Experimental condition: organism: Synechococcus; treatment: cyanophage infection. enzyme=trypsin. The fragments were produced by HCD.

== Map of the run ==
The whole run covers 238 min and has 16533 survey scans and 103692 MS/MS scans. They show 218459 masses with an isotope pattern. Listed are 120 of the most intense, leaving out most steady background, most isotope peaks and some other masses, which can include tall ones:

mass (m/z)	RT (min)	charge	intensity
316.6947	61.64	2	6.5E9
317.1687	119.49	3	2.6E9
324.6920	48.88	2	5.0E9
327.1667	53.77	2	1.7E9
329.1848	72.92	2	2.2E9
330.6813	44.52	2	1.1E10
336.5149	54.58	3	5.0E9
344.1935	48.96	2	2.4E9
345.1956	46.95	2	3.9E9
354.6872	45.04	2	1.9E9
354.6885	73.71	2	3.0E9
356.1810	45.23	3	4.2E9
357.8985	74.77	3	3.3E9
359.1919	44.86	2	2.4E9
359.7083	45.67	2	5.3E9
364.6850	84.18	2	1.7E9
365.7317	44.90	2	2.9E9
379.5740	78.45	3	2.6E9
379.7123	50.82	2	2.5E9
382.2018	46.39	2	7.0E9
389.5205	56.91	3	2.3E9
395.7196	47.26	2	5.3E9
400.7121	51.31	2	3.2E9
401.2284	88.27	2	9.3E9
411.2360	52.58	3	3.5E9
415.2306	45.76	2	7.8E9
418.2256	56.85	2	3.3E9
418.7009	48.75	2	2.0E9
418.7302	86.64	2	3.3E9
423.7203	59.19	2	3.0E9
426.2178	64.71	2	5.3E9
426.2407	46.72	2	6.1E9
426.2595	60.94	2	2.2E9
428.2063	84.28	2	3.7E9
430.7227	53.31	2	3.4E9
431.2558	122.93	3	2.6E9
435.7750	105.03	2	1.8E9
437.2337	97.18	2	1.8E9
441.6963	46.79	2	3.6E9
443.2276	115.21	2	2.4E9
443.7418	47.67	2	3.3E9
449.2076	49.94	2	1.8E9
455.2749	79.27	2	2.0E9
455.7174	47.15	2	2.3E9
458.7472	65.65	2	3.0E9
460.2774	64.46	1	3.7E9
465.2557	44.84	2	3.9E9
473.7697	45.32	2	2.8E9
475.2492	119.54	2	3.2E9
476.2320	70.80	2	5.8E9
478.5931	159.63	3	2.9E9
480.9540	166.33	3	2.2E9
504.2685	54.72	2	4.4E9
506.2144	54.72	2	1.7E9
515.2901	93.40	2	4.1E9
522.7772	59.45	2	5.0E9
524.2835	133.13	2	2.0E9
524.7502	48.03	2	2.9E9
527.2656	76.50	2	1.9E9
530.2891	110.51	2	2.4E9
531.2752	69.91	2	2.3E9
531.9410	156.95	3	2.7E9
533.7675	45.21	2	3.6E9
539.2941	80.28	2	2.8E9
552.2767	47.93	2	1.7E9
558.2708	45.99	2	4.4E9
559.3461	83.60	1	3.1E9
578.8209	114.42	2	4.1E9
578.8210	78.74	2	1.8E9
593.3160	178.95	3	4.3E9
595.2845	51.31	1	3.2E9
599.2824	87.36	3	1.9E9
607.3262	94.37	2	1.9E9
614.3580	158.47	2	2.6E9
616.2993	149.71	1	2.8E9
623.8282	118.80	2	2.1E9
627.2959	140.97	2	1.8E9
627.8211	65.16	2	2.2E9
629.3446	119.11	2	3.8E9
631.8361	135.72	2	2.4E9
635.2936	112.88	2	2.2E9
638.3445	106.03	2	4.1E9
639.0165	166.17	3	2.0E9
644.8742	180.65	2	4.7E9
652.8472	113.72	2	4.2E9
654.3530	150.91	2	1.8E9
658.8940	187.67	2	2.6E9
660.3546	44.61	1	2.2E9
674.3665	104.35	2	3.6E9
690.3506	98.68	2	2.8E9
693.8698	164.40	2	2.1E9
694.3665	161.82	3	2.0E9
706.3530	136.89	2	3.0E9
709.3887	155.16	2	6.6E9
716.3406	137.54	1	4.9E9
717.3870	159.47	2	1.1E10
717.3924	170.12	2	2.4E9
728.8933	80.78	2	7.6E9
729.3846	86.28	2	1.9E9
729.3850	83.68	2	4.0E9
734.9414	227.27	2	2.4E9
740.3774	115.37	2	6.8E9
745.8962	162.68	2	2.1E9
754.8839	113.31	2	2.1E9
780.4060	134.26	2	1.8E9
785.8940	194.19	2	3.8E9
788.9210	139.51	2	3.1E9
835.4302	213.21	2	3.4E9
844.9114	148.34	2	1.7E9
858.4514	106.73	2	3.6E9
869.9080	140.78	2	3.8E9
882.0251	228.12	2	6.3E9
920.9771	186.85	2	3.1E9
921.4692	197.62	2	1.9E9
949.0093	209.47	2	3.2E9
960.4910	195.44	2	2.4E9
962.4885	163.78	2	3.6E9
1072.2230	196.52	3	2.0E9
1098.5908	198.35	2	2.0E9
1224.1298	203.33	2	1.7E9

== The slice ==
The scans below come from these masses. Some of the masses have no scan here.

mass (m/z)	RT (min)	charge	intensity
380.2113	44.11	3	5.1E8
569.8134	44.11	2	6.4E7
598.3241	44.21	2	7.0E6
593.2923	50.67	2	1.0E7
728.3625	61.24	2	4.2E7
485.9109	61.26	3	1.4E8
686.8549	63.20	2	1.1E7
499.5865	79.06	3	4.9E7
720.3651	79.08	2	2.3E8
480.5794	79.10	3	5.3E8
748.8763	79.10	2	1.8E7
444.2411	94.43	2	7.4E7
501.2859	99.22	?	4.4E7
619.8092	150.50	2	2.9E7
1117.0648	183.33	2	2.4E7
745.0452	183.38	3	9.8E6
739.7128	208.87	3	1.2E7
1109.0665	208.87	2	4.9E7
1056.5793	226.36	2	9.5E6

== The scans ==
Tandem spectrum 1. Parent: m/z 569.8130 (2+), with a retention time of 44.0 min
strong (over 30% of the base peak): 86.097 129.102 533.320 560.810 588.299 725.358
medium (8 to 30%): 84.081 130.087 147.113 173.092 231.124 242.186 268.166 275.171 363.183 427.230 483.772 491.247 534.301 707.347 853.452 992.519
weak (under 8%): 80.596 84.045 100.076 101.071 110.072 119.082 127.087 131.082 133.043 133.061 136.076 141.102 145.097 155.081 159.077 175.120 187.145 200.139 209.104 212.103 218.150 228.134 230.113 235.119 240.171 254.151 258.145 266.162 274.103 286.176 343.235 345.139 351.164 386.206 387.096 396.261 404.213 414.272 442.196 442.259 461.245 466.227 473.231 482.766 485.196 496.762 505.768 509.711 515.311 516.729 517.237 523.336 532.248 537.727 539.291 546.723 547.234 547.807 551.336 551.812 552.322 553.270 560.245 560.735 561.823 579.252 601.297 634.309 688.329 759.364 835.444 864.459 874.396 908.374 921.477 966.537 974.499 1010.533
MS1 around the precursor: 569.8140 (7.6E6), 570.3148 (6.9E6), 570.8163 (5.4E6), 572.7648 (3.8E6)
Putative peptide: ATIKHPSEGAK
Estimated confidence: 99%
Ion assignments: 84.045 Imm-E-H2O, 84.081 Imm-K-NH3, 86.097 Imm-L/I, 110.072 Imm-H, 129.102 y1-H2O, 130.087 y1-NH3, 145.097 a2, 147.113 y1, 155.081 b2-H2O, 173.092 b2, 200.139 y2-H2O, 218.150 y2, 235.119 internal-HP, 242.186 internal-IK, 258.145 y3-NH3, 266.162 internal-KH, 268.166 b3-H2O, 274.103 internal-SEG, 275.171 y3, 286.176 b3, 343.235 internal-TIK, 345.139 internal-SEGA, 363.183 y7^2+, 386.206 y4-H2O, 396.261 b4-H2O, 404.213 y4, 414.272 b4, 427.230 y8^2+, 442.196 internal-PSEGA, 461.245 b9^2+, 473.231 y5-H2O, 483.772 y9^2+, 491.247 y5, 496.762 b10^2+, 533.320 b5-H2O, 534.301 y10^2+, 560.810 parent-H2O^2+, 588.299 y6, 707.347 y7-H2O, 725.358 y7, 835.444 y8-H2O, 853.452 y8, 864.459 b8, 921.477 b9, 966.537 y9, 974.499 b10-H2O, 992.519 b10

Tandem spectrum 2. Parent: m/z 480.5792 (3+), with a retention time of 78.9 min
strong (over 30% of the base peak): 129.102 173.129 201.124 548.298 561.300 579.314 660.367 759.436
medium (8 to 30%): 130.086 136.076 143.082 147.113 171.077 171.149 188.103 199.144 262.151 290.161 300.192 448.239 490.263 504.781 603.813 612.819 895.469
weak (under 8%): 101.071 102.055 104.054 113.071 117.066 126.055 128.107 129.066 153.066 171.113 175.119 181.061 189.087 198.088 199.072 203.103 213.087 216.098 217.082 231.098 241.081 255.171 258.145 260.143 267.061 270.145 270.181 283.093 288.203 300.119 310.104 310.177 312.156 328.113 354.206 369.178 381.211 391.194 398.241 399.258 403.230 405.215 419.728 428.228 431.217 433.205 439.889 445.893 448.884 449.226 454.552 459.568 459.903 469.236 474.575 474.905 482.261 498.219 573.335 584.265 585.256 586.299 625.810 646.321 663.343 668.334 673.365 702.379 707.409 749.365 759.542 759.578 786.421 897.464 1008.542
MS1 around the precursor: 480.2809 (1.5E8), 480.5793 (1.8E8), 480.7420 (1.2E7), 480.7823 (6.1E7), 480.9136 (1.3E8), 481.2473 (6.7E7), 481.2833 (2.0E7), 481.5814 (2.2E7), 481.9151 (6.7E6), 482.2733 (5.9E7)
Putative peptide: NTESLGMKPTAYK
Estimated confidence: 99%
Ion assignments: 102.055 Imm-E, 104.054 Imm-M, 129.102 y1-H2O, 130.086 y1-NH3, 136.076 Imm-Y, 147.113 y1, 188.103 a2, 198.088 b2-H2O, 199.072 b2-NH3, 216.098 b2, 258.145 internal-SLG, 270.145 internal-PTA, 290.161 y5^2+, 310.177 y2, 328.113 b3-NH3, 354.206 y6^2+, 381.211 y3, 398.241 internal-KPTA, 419.728 y7^2+, 431.217 internal-TESL, 433.205 internal-PTAY, 448.239 y8^2+, 474.575 parent-H2O^3+, 474.905 parent-NH3^3+, 482.261 y4, 504.781 y9^2+, 548.298 y10^2+, 561.300 y5-H2O, 579.314 y5, 584.265 b6-H2O, 585.256 b6-NH3, 603.813 y11-H2O^2+, 612.819 y11^2+, 663.343 y12^2+, 707.409 y6, 895.469 y8
Probable second peptide in the scan: TVVVAVESR, charge 2, m/z 480.28; its peaks: 175.119 y1, 201.124 b2, 262.151 y2, 300.192 b3, 391.194 y3, 399.258 b4, 490.263 y4, 660.367 y6, 759.436 y7

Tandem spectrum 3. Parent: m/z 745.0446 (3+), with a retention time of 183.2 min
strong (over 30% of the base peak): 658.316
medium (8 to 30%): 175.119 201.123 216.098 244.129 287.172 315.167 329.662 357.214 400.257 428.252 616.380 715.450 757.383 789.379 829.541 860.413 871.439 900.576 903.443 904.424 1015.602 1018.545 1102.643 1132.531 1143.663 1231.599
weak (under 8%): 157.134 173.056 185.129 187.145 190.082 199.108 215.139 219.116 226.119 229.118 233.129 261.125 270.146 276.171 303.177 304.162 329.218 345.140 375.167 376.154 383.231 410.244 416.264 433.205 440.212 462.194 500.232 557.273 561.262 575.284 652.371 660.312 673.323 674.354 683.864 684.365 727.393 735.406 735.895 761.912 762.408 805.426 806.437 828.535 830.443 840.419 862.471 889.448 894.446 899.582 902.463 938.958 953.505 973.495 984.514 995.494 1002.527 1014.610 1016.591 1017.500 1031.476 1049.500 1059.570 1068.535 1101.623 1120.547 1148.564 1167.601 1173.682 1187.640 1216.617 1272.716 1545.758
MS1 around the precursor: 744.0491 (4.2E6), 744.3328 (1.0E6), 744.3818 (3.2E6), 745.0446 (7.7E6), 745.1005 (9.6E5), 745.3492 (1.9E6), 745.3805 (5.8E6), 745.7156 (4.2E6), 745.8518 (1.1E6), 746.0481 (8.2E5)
Putative peptide: SGVIAPYGGSLVDLM(ox)VPQEER
Estimated confidence: 99%
Ion assignments: 157.134 internal-IA-CO, 175.119 y1, 185.129 internal-IA, 201.123 internal-SL, 226.119 b3-H2O, 229.118 internal-DL, 233.129 internal-PY-CO, 244.129 b3, 261.125 internal-PY, 304.162 y2, 315.167 internal-GGSL, 329.218 a4, 329.662 y5^2+, 357.214 b4, 375.167 internal-PYGG, 376.154 internal-DLM(ox), 400.257 a5, 410.244 b5-H2O, 428.252 b5, 433.205 y3, 561.262 y4, 575.284 internal-PYGGSL, 658.316 y5, 757.383 y6, 840.419 y7-CH4SO, 871.439 b10-H2O, 889.448 b10, 894.446 y16-H2O^2+, 903.443 y16^2+, 904.424 y7, 938.958 y17^2+, 953.505 y8-CH4SO, 984.514 b11-H2O, 995.494 y18^2+, 1002.527 b11, 1017.500 y8, 1068.535 y9-CH4SO, 1132.531 y9, 1167.601 y10-CH4SO, 1216.617 b13, 1231.599 y10, 1545.758 y14
Probable second peptide in the scan: TNEQDALVSLLQR, charge 2, m/z 743.90; its peaks: 216.098 b2, 303.177 y2, 345.140 b3, 416.264 y3, 616.380 y5, 715.450 y6, 828.535 y7

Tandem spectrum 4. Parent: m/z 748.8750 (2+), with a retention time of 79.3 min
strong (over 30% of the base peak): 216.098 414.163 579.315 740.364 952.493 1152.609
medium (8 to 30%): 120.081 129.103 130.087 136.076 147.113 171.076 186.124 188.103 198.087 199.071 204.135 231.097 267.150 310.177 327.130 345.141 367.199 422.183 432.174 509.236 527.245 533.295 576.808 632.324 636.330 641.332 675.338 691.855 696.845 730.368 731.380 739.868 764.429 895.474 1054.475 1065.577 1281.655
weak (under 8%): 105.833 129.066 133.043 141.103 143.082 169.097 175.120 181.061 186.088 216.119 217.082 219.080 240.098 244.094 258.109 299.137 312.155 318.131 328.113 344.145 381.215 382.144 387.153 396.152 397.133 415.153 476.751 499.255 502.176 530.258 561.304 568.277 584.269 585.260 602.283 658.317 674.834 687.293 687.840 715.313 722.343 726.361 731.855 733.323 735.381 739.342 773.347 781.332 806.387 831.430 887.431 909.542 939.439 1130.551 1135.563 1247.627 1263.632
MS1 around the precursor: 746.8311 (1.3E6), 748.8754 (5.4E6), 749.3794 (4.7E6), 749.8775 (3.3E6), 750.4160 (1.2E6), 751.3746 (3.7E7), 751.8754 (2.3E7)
Compared with scan 2, the neutral mass is about 57.02 Da heavier. Recurring here: that scan's b2, y1, y2, y3 and y5. Moved by the same mass, divided by the ion's charge: scan 2's y6 to 764.429, y8 to 952.493, y8^2+ to 476.751, y9^2+ to 533.295, y10^2+ to 576.808.
Putative peptide: NTESLGMK(cam)PTAYK
Estimated confidence: 75%
Ion assignments: 129.103 y1-H2O, 130.087 y1-NH3, 136.076 Imm-Y, 147.113 y1, 188.103 a2, 198.087 b2-H2O, 199.071 b2-NH3, 216.098 b2, 217.082 internal-ES, 231.097 internal-TE, 310.177 y2, 318.131 internal-TES, 327.130 b3-H2O, 328.113 b3-NH3, 345.141 b3, 381.215 y3, 414.163 b4-H2O, 432.174 b4, 476.751 y8^2+, 527.245 b5-H2O, 533.295 y9^2+, 561.304 y5-H2O, 576.808 y10^2+, 579.315 y5, 584.269 b6-H2O, 602.283 b6, 632.324 y11-H2O^2+, 641.332 y11^2+, 691.855 y12^2+, 715.313 b7-H2O, 733.323 b7, 739.868 parent-H2O^2+, 740.364 parent-NH3^2+, 764.429 y6, 895.474 y7, 952.493 y8, 1065.577 y9, 1152.609 y10, 1263.632 y11-H2O, 1281.655 y11

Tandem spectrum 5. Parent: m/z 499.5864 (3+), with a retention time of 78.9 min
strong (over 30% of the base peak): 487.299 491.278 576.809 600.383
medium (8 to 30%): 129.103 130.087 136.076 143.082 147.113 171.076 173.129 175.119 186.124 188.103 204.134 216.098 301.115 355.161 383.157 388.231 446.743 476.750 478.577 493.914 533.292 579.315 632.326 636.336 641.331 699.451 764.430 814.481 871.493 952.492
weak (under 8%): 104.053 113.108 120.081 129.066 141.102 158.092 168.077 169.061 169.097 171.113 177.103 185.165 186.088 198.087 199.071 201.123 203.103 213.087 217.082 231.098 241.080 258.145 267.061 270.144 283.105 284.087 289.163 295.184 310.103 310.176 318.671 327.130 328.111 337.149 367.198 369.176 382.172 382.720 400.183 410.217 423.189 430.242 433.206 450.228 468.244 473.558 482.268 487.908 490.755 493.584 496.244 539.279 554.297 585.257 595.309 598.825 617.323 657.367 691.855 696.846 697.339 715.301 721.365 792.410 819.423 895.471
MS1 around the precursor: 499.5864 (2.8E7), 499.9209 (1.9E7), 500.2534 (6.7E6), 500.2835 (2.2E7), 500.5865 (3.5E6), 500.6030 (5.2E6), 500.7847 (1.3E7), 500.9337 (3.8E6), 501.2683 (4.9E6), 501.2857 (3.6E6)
Putative peptide: no confident match

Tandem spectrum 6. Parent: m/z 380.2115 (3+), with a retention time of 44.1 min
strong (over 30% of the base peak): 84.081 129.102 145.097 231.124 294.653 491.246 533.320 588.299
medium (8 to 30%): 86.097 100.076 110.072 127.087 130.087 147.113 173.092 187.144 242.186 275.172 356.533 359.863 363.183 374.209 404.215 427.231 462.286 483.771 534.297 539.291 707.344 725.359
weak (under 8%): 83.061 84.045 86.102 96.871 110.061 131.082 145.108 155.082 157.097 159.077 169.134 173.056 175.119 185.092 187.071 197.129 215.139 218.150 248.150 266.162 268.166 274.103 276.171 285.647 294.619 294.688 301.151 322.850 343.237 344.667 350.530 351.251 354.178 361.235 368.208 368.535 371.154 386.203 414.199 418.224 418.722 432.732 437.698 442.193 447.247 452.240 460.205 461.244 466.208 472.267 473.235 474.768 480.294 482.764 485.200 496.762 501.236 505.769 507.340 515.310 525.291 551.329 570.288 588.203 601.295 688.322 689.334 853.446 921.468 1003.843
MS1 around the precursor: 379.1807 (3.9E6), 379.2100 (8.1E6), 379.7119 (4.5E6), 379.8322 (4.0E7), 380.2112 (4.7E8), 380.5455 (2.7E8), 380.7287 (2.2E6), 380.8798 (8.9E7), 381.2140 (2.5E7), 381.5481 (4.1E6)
Same neutral mass as scan 1, at another charge and at about the same time. The peaks in common include scan 1's y5, y6, y7, y7^2+, y8, y8^2+, y9^2+ and y10^2+.
Putative peptide: ATIKHPSEGAK
Estimated confidence: 99%
Ion assignments: 84.045 Imm-E-H2O, 84.081 Imm-K-NH3, 86.097 Imm-L/I, 110.072 Imm-H, 129.102 y1-H2O, 130.087 y1-NH3, 145.097 a2, 147.113 y1, 155.082 b2-H2O, 157.097 internal-PS-CO, 159.077 internal-EG-CO, 173.092 b2, 185.092 internal-PS, 187.071 internal-EG, 187.144 internal-TI-CO, 197.129 internal-TI-H2O, 215.139 internal-TI, 218.150 y2, 242.186 internal-IK, 266.162 internal-KH, 268.166 b3-H2O, 274.103 internal-SEG, 275.172 y3, 276.171 b5^2+, 285.647 y6-H2O^2+, 294.653 y6^2+, 322.850 y9^3+, 354.178 y7-H2O^2+, 356.533 y10^3+, 363.183 y7^2+, 368.208 b7^2+, 371.154 internal-PSEG, 374.209 parent-H2O^3+, 386.203 y4-H2O, 404.215 y4, 418.224 y8-H2O^2+, 418.722 y8-NH3^2+, 427.231 y8^2+, 432.732 b8^2+, 442.193 internal-PSEGA, 452.240 b9-H2O^2+, 461.244 b9^2+, 473.235 y5-H2O, 474.768 y9-H2O^2+, 480.294 internal-TIKH, 483.771 y9^2+, 491.246 y5, 496.762 b10^2+, 525.291 y10-H2O^2+, 533.320 b5-H2O, 534.297 y10^2+, 551.329 b5, 570.288 y6-H2O, 588.299 y6, 707.344 y7-H2O, 725.359 y7, 853.446 y8

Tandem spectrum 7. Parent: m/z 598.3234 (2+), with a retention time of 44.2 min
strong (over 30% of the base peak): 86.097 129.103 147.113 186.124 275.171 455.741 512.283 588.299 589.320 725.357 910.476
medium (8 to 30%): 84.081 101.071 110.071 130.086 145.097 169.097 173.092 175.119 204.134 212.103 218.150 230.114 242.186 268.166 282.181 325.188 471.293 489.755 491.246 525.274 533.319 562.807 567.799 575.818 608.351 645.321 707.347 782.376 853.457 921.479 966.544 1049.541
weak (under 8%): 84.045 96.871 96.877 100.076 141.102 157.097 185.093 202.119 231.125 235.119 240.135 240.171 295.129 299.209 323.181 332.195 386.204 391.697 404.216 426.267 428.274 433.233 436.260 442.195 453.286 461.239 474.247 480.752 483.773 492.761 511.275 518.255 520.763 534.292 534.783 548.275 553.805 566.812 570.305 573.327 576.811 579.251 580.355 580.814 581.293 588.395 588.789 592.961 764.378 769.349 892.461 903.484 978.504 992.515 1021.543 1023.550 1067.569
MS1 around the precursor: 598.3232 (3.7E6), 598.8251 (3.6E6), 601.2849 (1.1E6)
Relative to scan 6, the neutral mass is about 57.02 Da heavier. The peaks in common include that scan's b2, y1, y2, y3, y4, y5, y6 and y7. Moved by the same mass, divided by the ion's charge: scan 6's b5 to 608.351, b8^2+ to 461.239, b9^2+ to 489.755, b10^2+ to 525.274, y8 to 910.476.
Putative peptide: ATIK(cam)HPSEGAK
Estimated confidence: 65%
Ion assignments: 84.045 Imm-E-H2O, 84.081 Imm-K-NH3, 86.097 Imm-L/I, 110.071 Imm-H, 129.103 y1-H2O, 130.086 y1-NH3, 145.097 a2, 147.113 y1, 157.097 internal-PS-CO, 173.092 b2, 185.093 internal-PS, 218.150 y2, 235.119 internal-HP, 268.166 b3-H2O, 275.171 y3, 299.209 internal-IK(cam), 323.181 internal-K(cam)H, 386.204 y4-H2O, 404.216 y4, 442.195 internal-PSEGA, 453.286 b4-H2O, 455.741 y8^2+, 461.239 b8^2+, 471.293 b4, 480.752 b9-H2O^2+, 489.755 b9^2+, 491.246 y5, 512.283 y9^2+, 525.274 b10^2+, 533.319 internal-IK(cam)HP, 553.805 y10-H2O^2+, 562.807 y10^2+, 580.355 a5, 588.299 y6, 589.320 parent-H2O^2+, 608.351 b5, 707.347 y7-H2O, 725.357 y7, 892.461 y8-H2O, 910.476 y8, 921.479 b8, 978.504 b9, 1021.543 a10, 1023.550 y9, 1049.541 b10

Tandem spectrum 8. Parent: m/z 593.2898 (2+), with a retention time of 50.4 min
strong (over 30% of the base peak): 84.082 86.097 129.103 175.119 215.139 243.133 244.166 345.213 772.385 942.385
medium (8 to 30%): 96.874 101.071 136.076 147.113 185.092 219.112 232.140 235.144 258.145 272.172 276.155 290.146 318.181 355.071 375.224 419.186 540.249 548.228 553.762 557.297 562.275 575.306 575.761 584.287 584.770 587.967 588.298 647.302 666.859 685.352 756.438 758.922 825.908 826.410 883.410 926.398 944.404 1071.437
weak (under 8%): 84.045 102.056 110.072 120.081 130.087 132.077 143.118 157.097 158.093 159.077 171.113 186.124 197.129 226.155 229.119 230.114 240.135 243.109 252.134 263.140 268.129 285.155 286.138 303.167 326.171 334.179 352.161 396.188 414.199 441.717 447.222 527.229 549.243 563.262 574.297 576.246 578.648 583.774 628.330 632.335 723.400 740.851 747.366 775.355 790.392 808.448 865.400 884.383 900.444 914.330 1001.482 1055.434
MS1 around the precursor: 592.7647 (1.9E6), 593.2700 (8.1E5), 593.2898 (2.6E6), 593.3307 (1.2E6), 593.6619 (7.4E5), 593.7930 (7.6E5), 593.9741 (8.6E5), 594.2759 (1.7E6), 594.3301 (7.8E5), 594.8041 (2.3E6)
Putative peptide: (+26)-TGTQSGAPDPTK
Estimated confidence: 70%
Other possibilities: (+26)-TGTQSGAPDTPK (prob. 10%)
Ion assignments for the first candidate: 84.045 Imm-Q-NH3, 84.082 Imm-K-NH3, 101.071 Imm-Q, 129.103 y1-H2O, 130.087 y1-NH3, 147.113 y1, 157.097 a2, 185.092 b2, 258.145 a3, 268.129 b3-H2O, 286.138 b3, 345.213 y3, 396.188 b4-H2O, 414.199 b4, 441.717 y9-H2O^2+, 557.297 y5, 584.287 parent-H2O^2+, 628.330 y6, 685.352 y7, 772.385 y8, 883.410 y9-NH3, 900.444 y9, 1001.482 y10

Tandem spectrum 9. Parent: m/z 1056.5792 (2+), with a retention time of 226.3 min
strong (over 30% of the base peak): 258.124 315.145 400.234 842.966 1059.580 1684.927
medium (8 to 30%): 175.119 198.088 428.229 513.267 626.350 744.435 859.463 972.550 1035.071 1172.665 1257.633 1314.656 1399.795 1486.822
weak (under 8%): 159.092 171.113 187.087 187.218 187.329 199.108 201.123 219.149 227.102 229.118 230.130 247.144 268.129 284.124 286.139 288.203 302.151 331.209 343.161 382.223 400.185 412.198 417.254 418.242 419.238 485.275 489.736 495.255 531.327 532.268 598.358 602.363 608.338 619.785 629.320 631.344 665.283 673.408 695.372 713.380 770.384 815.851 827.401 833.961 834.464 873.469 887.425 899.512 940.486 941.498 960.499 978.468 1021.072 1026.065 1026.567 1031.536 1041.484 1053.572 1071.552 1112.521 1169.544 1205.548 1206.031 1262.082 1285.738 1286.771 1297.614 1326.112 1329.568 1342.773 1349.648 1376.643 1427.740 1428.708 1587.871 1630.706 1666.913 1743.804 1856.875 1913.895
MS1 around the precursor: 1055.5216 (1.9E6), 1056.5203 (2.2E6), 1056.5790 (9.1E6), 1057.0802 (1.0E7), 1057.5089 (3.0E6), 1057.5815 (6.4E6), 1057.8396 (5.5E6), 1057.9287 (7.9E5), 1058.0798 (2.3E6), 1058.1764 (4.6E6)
Putative peptide: AWGIPTSGGLLSIDAAALSGVR
Estimated confidence: 99%
Ion assignments: 159.092 Imm-W, 171.113 internal-GI, 175.119 y1, 199.108 internal-PT, 201.123 internal-LS, 229.118 internal-ID, 230.130 a2, 258.124 b2, 268.129 internal-PTS-H2O, 286.139 internal-PTS, 315.145 b3, 331.209 y3, 343.161 internal-PTSG, 400.185 internal-PTSGG, 400.234 y4-H2O, 418.242 y4, 428.229 b4, 513.267 internal-PTSGGL, 531.327 y5, 602.363 y6, 673.408 y7, 744.435 y8, 770.384 b8, 827.401 b9, 833.961 y18-H2O^2+, 834.464 y18-H2O^2+ M+1, 842.966 y18^2+, 859.463 y9, 899.512 y19^2+, 940.486 b10, 972.550 y10, 1053.572 b11, 1059.580 y11, 1172.665 y12, 1285.738 y13, 1342.773 y14, 1399.795 y15, 1486.822 y16, 1587.871 y17, 1666.913 y18-H2O, 1684.927 y18

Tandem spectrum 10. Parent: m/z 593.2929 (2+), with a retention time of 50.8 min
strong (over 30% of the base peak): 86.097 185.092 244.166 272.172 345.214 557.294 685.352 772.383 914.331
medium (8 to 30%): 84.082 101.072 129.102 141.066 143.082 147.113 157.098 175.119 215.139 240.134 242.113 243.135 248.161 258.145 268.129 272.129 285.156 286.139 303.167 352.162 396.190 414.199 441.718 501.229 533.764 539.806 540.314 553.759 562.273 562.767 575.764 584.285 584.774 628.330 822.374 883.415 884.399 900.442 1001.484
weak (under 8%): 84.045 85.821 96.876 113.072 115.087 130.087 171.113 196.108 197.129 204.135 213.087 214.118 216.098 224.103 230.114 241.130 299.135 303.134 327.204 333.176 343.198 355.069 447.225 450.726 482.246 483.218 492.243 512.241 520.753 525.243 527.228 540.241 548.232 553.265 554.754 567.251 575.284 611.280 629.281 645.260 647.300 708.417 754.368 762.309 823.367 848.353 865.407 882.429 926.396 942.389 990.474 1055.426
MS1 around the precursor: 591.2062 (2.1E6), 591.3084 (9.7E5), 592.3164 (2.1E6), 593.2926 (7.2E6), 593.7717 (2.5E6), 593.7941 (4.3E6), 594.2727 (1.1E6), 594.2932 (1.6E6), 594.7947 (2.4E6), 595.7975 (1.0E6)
Putative peptide: (+26)-TGTQSGAPDPTK
Estimated confidence: 75%
Ion assignments: 84.045 Imm-Q-NH3, 84.082 Imm-K-NH3, 101.072 Imm-Q, 129.102 y1-H2O, 130.087 y1-NH3, 147.113 y1, 157.098 a2, 185.092 b2, 213.087 internal-PD, 216.098 internal-QS, 230.114 internal-TQ, 248.161 y2, 258.145 a3, 268.129 b3-H2O, 286.139 b3, 327.204 y3-H2O, 345.214 y3, 396.190 b4-H2O, 414.199 b4, 441.718 y9-H2O^2+, 450.726 y9^2+, 483.218 b5-H2O, 492.243 y10-H2O^2+, 501.229 b5, 520.753 y11-H2O^2+, 540.241 b6-H2O, 557.294 y5, 584.285 parent-H2O^2+, 584.774 parent-NH3^2+, 611.280 b7-H2O, 628.330 y6, 685.352 y7, 754.368 y8-H2O, 772.383 y8, 882.429 y9-H2O, 883.415 y9-NH3, 900.442 y9, 1001.484 y10

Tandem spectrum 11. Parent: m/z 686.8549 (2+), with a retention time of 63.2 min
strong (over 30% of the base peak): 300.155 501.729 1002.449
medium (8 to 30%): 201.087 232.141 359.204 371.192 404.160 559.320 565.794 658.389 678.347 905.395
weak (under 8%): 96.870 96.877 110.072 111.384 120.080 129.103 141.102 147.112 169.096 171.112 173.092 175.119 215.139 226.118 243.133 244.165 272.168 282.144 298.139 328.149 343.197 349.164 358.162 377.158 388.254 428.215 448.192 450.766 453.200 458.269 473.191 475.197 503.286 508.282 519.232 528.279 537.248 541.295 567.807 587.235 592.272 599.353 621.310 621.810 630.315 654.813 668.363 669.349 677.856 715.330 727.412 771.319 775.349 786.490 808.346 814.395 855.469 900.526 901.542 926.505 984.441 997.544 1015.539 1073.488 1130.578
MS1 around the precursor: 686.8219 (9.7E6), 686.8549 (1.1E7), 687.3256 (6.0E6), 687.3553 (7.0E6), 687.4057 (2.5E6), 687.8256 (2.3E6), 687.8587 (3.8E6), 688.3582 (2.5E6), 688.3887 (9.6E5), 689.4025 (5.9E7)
Putative peptide: LEDDNKVTVSPR
Estimated confidence: 99%
Ion assignments: 175.119 y1, 215.139 a2, 243.133 b2, 272.168 y2, 349.164 b6-H2O^2+, 358.162 b3, 359.204 y3, 450.766 y8^2+, 458.269 y4, 473.191 b4, 508.282 y9^2+, 559.320 y5, 565.794 y10^2+, 587.235 b5, 621.310 y11-H2O^2+, 621.810 y11-NH3^2+, 630.315 y11^2+, 658.389 y6, 677.856 parent-H2O^2+, 678.347 parent-NH3^2+, 715.330 b6, 786.490 y7, 814.395 b7, 900.526 y8, 997.544 y9-H2O, 1015.539 y9, 1130.578 y10

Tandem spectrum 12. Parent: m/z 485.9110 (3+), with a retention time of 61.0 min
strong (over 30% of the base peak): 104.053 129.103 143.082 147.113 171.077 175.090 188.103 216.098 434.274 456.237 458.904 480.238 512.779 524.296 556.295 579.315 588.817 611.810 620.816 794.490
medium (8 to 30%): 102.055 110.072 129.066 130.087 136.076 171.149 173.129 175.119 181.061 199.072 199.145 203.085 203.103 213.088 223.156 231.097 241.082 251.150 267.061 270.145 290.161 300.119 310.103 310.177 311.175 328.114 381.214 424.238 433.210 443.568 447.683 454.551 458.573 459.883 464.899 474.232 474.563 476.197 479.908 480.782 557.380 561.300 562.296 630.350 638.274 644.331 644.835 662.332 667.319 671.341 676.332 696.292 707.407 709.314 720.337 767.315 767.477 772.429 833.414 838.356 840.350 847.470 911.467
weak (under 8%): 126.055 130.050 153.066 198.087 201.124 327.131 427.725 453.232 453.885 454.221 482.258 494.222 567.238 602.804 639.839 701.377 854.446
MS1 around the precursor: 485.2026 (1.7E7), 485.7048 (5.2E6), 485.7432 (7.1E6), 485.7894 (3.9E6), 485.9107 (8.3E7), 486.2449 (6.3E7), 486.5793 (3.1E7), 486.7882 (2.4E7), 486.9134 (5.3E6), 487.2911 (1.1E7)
Compared with scan 2, the neutral mass is about 16.00 Da heavier. The peaks in common include scan 2's b2, y1, y2, y3, y4, y5, y5^2+ and y6. Moved by the same mass, divided by the ion's charge: scan 2's y7^2+ to 427.725, y8 to 911.467, y8^2+ to 456.237, y9^2+ to 512.779, y10^2+ to 556.295.
Putative peptide: NTESLGM(ox)KPTAYK
Estimated confidence: 99%
Ion assignments: 102.055 Imm-E, 104.053 Imm-M, 129.103 y1-H2O, 130.087 y1-NH3, 136.076 Imm-Y, 147.113 y1, 173.129 internal-SL-CO, 188.103 a2, 198.087 b2-H2O, 199.072 b2-NH3, 201.124 internal-SL, 203.103 internal-TE-CO, 213.088 internal-TE-H2O, 216.098 b2, 231.097 internal-TE, 270.145 internal-PTA, 290.161 y5^2+, 310.177 y2, 327.131 b3-H2O, 328.114 b3-NH3, 381.214 y3, 424.238 y8-CH4SO^2+, 427.725 y7^2+, 433.210 internal-PTAY, 456.237 y8^2+, 479.908 parent-H2O^3+, 480.238 parent-NH3^3+, 480.782 y9-CH4SO^2+, 482.258 y4, 512.779 y9^2+, 524.296 y10-CH4SO^2+, 556.295 y10^2+, 561.300 y5-H2O, 579.315 y5, 588.817 y11-CH4SO^2+, 611.810 y11-H2O^2+, 620.816 y11^2+, 662.332 y12-H2O^2+, 671.341 y12^2+, 707.407 y6, 847.470 y8-CH4SO, 854.446 y7, 911.467 y8

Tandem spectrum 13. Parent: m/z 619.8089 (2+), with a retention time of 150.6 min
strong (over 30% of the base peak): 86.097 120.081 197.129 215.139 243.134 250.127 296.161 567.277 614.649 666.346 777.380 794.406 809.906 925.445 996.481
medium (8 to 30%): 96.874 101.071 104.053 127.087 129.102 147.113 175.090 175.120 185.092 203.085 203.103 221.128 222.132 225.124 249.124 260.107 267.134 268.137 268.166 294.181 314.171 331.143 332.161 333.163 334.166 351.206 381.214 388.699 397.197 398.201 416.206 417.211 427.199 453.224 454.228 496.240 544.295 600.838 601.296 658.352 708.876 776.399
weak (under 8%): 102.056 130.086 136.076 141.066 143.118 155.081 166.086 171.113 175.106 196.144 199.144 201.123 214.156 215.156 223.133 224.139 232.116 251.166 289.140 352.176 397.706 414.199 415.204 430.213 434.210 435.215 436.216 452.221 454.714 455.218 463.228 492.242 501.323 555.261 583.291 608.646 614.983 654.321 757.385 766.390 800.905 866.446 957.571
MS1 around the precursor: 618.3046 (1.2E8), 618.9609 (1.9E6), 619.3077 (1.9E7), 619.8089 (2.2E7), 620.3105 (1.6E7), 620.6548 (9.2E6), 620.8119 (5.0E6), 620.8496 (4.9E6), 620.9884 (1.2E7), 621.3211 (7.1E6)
Putative peptide: ELAMQVADSFK
Estimated confidence: 99%
Ion assignments: 86.097 Imm-L/I, 101.071 Imm-Q, 102.056 a1, 104.053 Imm-M, 120.081 Imm-F, 129.102 y1-H2O, 130.086 y1-NH3, 143.118 internal-VA-CO, 147.113 y1, 171.113 internal-VA, 175.090 internal-AM-CO, 203.085 internal-AM, 215.139 a2, 225.124 b2-H2O, 243.134 b2, 260.107 internal-MQ, 294.181 y2, 296.161 b3-H2O, 314.171 b3, 331.143 internal-AMQ, 381.214 y3, 388.699 y7-H2O^2+, 397.706 y7^2+, 414.199 internal-QVAD, 427.199 b4-H2O, 430.213 internal-AMQV, 454.714 y8-NH3^2+, 463.228 y8^2+, 496.240 y4, 555.261 b5-H2O, 567.277 y5, 666.346 y6, 776.399 y7-H2O, 777.380 y7-NH3, 794.406 y7, 925.445 y8, 996.481 y9

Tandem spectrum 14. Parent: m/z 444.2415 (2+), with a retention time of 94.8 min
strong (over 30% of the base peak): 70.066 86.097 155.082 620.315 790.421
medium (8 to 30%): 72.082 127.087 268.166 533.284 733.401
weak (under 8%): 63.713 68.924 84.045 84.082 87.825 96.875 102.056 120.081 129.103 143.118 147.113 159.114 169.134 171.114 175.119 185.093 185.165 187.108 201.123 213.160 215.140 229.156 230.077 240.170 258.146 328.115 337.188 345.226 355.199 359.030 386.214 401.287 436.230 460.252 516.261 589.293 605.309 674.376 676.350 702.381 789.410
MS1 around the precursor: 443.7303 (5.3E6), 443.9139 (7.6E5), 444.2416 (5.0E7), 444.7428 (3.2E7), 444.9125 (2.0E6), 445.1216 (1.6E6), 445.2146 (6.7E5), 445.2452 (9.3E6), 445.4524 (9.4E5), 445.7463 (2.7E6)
Putative peptide: PGISPNFR
Estimated confidence: 99%
Ion assignments: 70.066 Imm-P, 86.097 Imm-L/I, 120.081 Imm-F, 127.087 a2, 143.118 internal-GI-CO, 155.082 b2, 171.114 internal-GI, 175.119 y1, 185.093 internal-SP, 201.123 internal-IS, 240.170 a3, 258.146 internal-GIS, 268.166 b3, 337.188 b4-H2O, 355.199 b4, 436.230 y3, 516.261 y4-NH3, 533.284 y4, 620.315 y5, 733.401 y6, 790.421 y7

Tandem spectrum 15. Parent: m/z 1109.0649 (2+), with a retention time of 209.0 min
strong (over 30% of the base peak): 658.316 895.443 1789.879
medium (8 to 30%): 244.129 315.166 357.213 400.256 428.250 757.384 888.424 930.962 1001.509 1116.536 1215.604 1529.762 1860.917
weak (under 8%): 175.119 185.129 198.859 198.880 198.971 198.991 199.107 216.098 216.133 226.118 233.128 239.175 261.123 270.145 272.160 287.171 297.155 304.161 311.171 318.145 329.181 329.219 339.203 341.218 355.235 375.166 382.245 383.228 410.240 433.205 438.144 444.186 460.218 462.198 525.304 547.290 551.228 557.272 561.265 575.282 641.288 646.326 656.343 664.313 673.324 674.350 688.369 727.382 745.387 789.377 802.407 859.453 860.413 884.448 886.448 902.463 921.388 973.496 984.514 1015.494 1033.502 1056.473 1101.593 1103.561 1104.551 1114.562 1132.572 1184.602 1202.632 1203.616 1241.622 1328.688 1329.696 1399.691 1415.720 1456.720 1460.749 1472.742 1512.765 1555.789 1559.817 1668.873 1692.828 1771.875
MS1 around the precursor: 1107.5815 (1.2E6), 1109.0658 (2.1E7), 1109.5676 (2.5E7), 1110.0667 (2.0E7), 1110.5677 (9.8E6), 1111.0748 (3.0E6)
Relative to scan 3, the neutral mass is about 16.00 Da lighter. Recurring here: scan 3's b4, b5, y1, y2, y3, y4, y5 and y6. Moved by the same mass: that scan's y7 to 888.424, y8 to 1001.509, y9 to 1116.536, y10 to 1215.604, y14 to 1529.762.
Putative peptide: SGVIAPYGGSLVDLMVPQEER
Estimated confidence: 99%
Ion assignments: 175.119 y1, 185.129 internal-IA, 216.133 a3, 226.118 b3-H2O, 233.128 internal-PY-CO, 244.129 b3, 261.123 internal-PY, 304.161 y2, 315.166 internal-GGSL, 318.145 internal-PYG, 329.219 a4, 339.203 b4-H2O, 341.218 internal-GVIA, 357.213 b4, 375.166 internal-PYGG, 400.256 a5, 410.240 b5-H2O, 428.250 b5, 433.205 y3, 462.198 internal-PYGGS, 525.304 b6, 561.265 y4, 575.282 internal-PYGGSL, 641.288 y5-NH3, 658.316 y5, 688.369 b7, 727.382 b8-H2O, 745.387 b8, 757.384 y6, 802.407 b9, 888.424 y7, 895.443 y16^2+, 930.962 y17^2+, 984.514 b11-H2O, 1001.509 y8, 1101.593 b12, 1116.536 y9, 1215.604 y10, 1328.688 y11, 1329.696 b14, 1415.720 y12, 1460.749 b15, 1472.742 y13, 1529.762 y14, 1559.817 b16, 1692.828 y15, 1771.875 y16-H2O, 1789.879 y16, 1860.917 y17

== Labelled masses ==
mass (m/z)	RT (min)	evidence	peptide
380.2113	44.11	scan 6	ATIKHPSEGAK
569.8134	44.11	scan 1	ATIKHPSEGAK
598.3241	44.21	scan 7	ATIK(cam)HPSEGAK (uncertain)
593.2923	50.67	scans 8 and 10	(+26)-TGTQSGAPDPTK (uncertain)
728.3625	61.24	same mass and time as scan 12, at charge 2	NTESLGM(ox)KPTAYK
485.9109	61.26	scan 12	NTESLGM(ox)KPTAYK
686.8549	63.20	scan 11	LEDDNKVTVSPR
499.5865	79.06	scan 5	unknown
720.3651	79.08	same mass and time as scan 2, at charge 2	NTESLGMKPTAYK
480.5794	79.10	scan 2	NTESLGMKPTAYK
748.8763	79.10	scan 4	NTESLGMK(cam)PTAYK (uncertain)
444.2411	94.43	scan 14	PGISPNFR
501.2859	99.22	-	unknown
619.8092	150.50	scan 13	ELAMQVADSFK
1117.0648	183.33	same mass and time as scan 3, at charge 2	SGVIAPYGGSLVDLM(ox)VPQEER
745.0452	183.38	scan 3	SGVIAPYGGSLVDLM(ox)VPQEER
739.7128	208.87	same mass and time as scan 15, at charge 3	SGVIAPYGGSLVDLMVPQEER
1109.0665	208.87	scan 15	SGVIAPYGGSLVDLMVPQEER
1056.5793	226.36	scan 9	AWGIPTSGGLLSIDAAALSGVR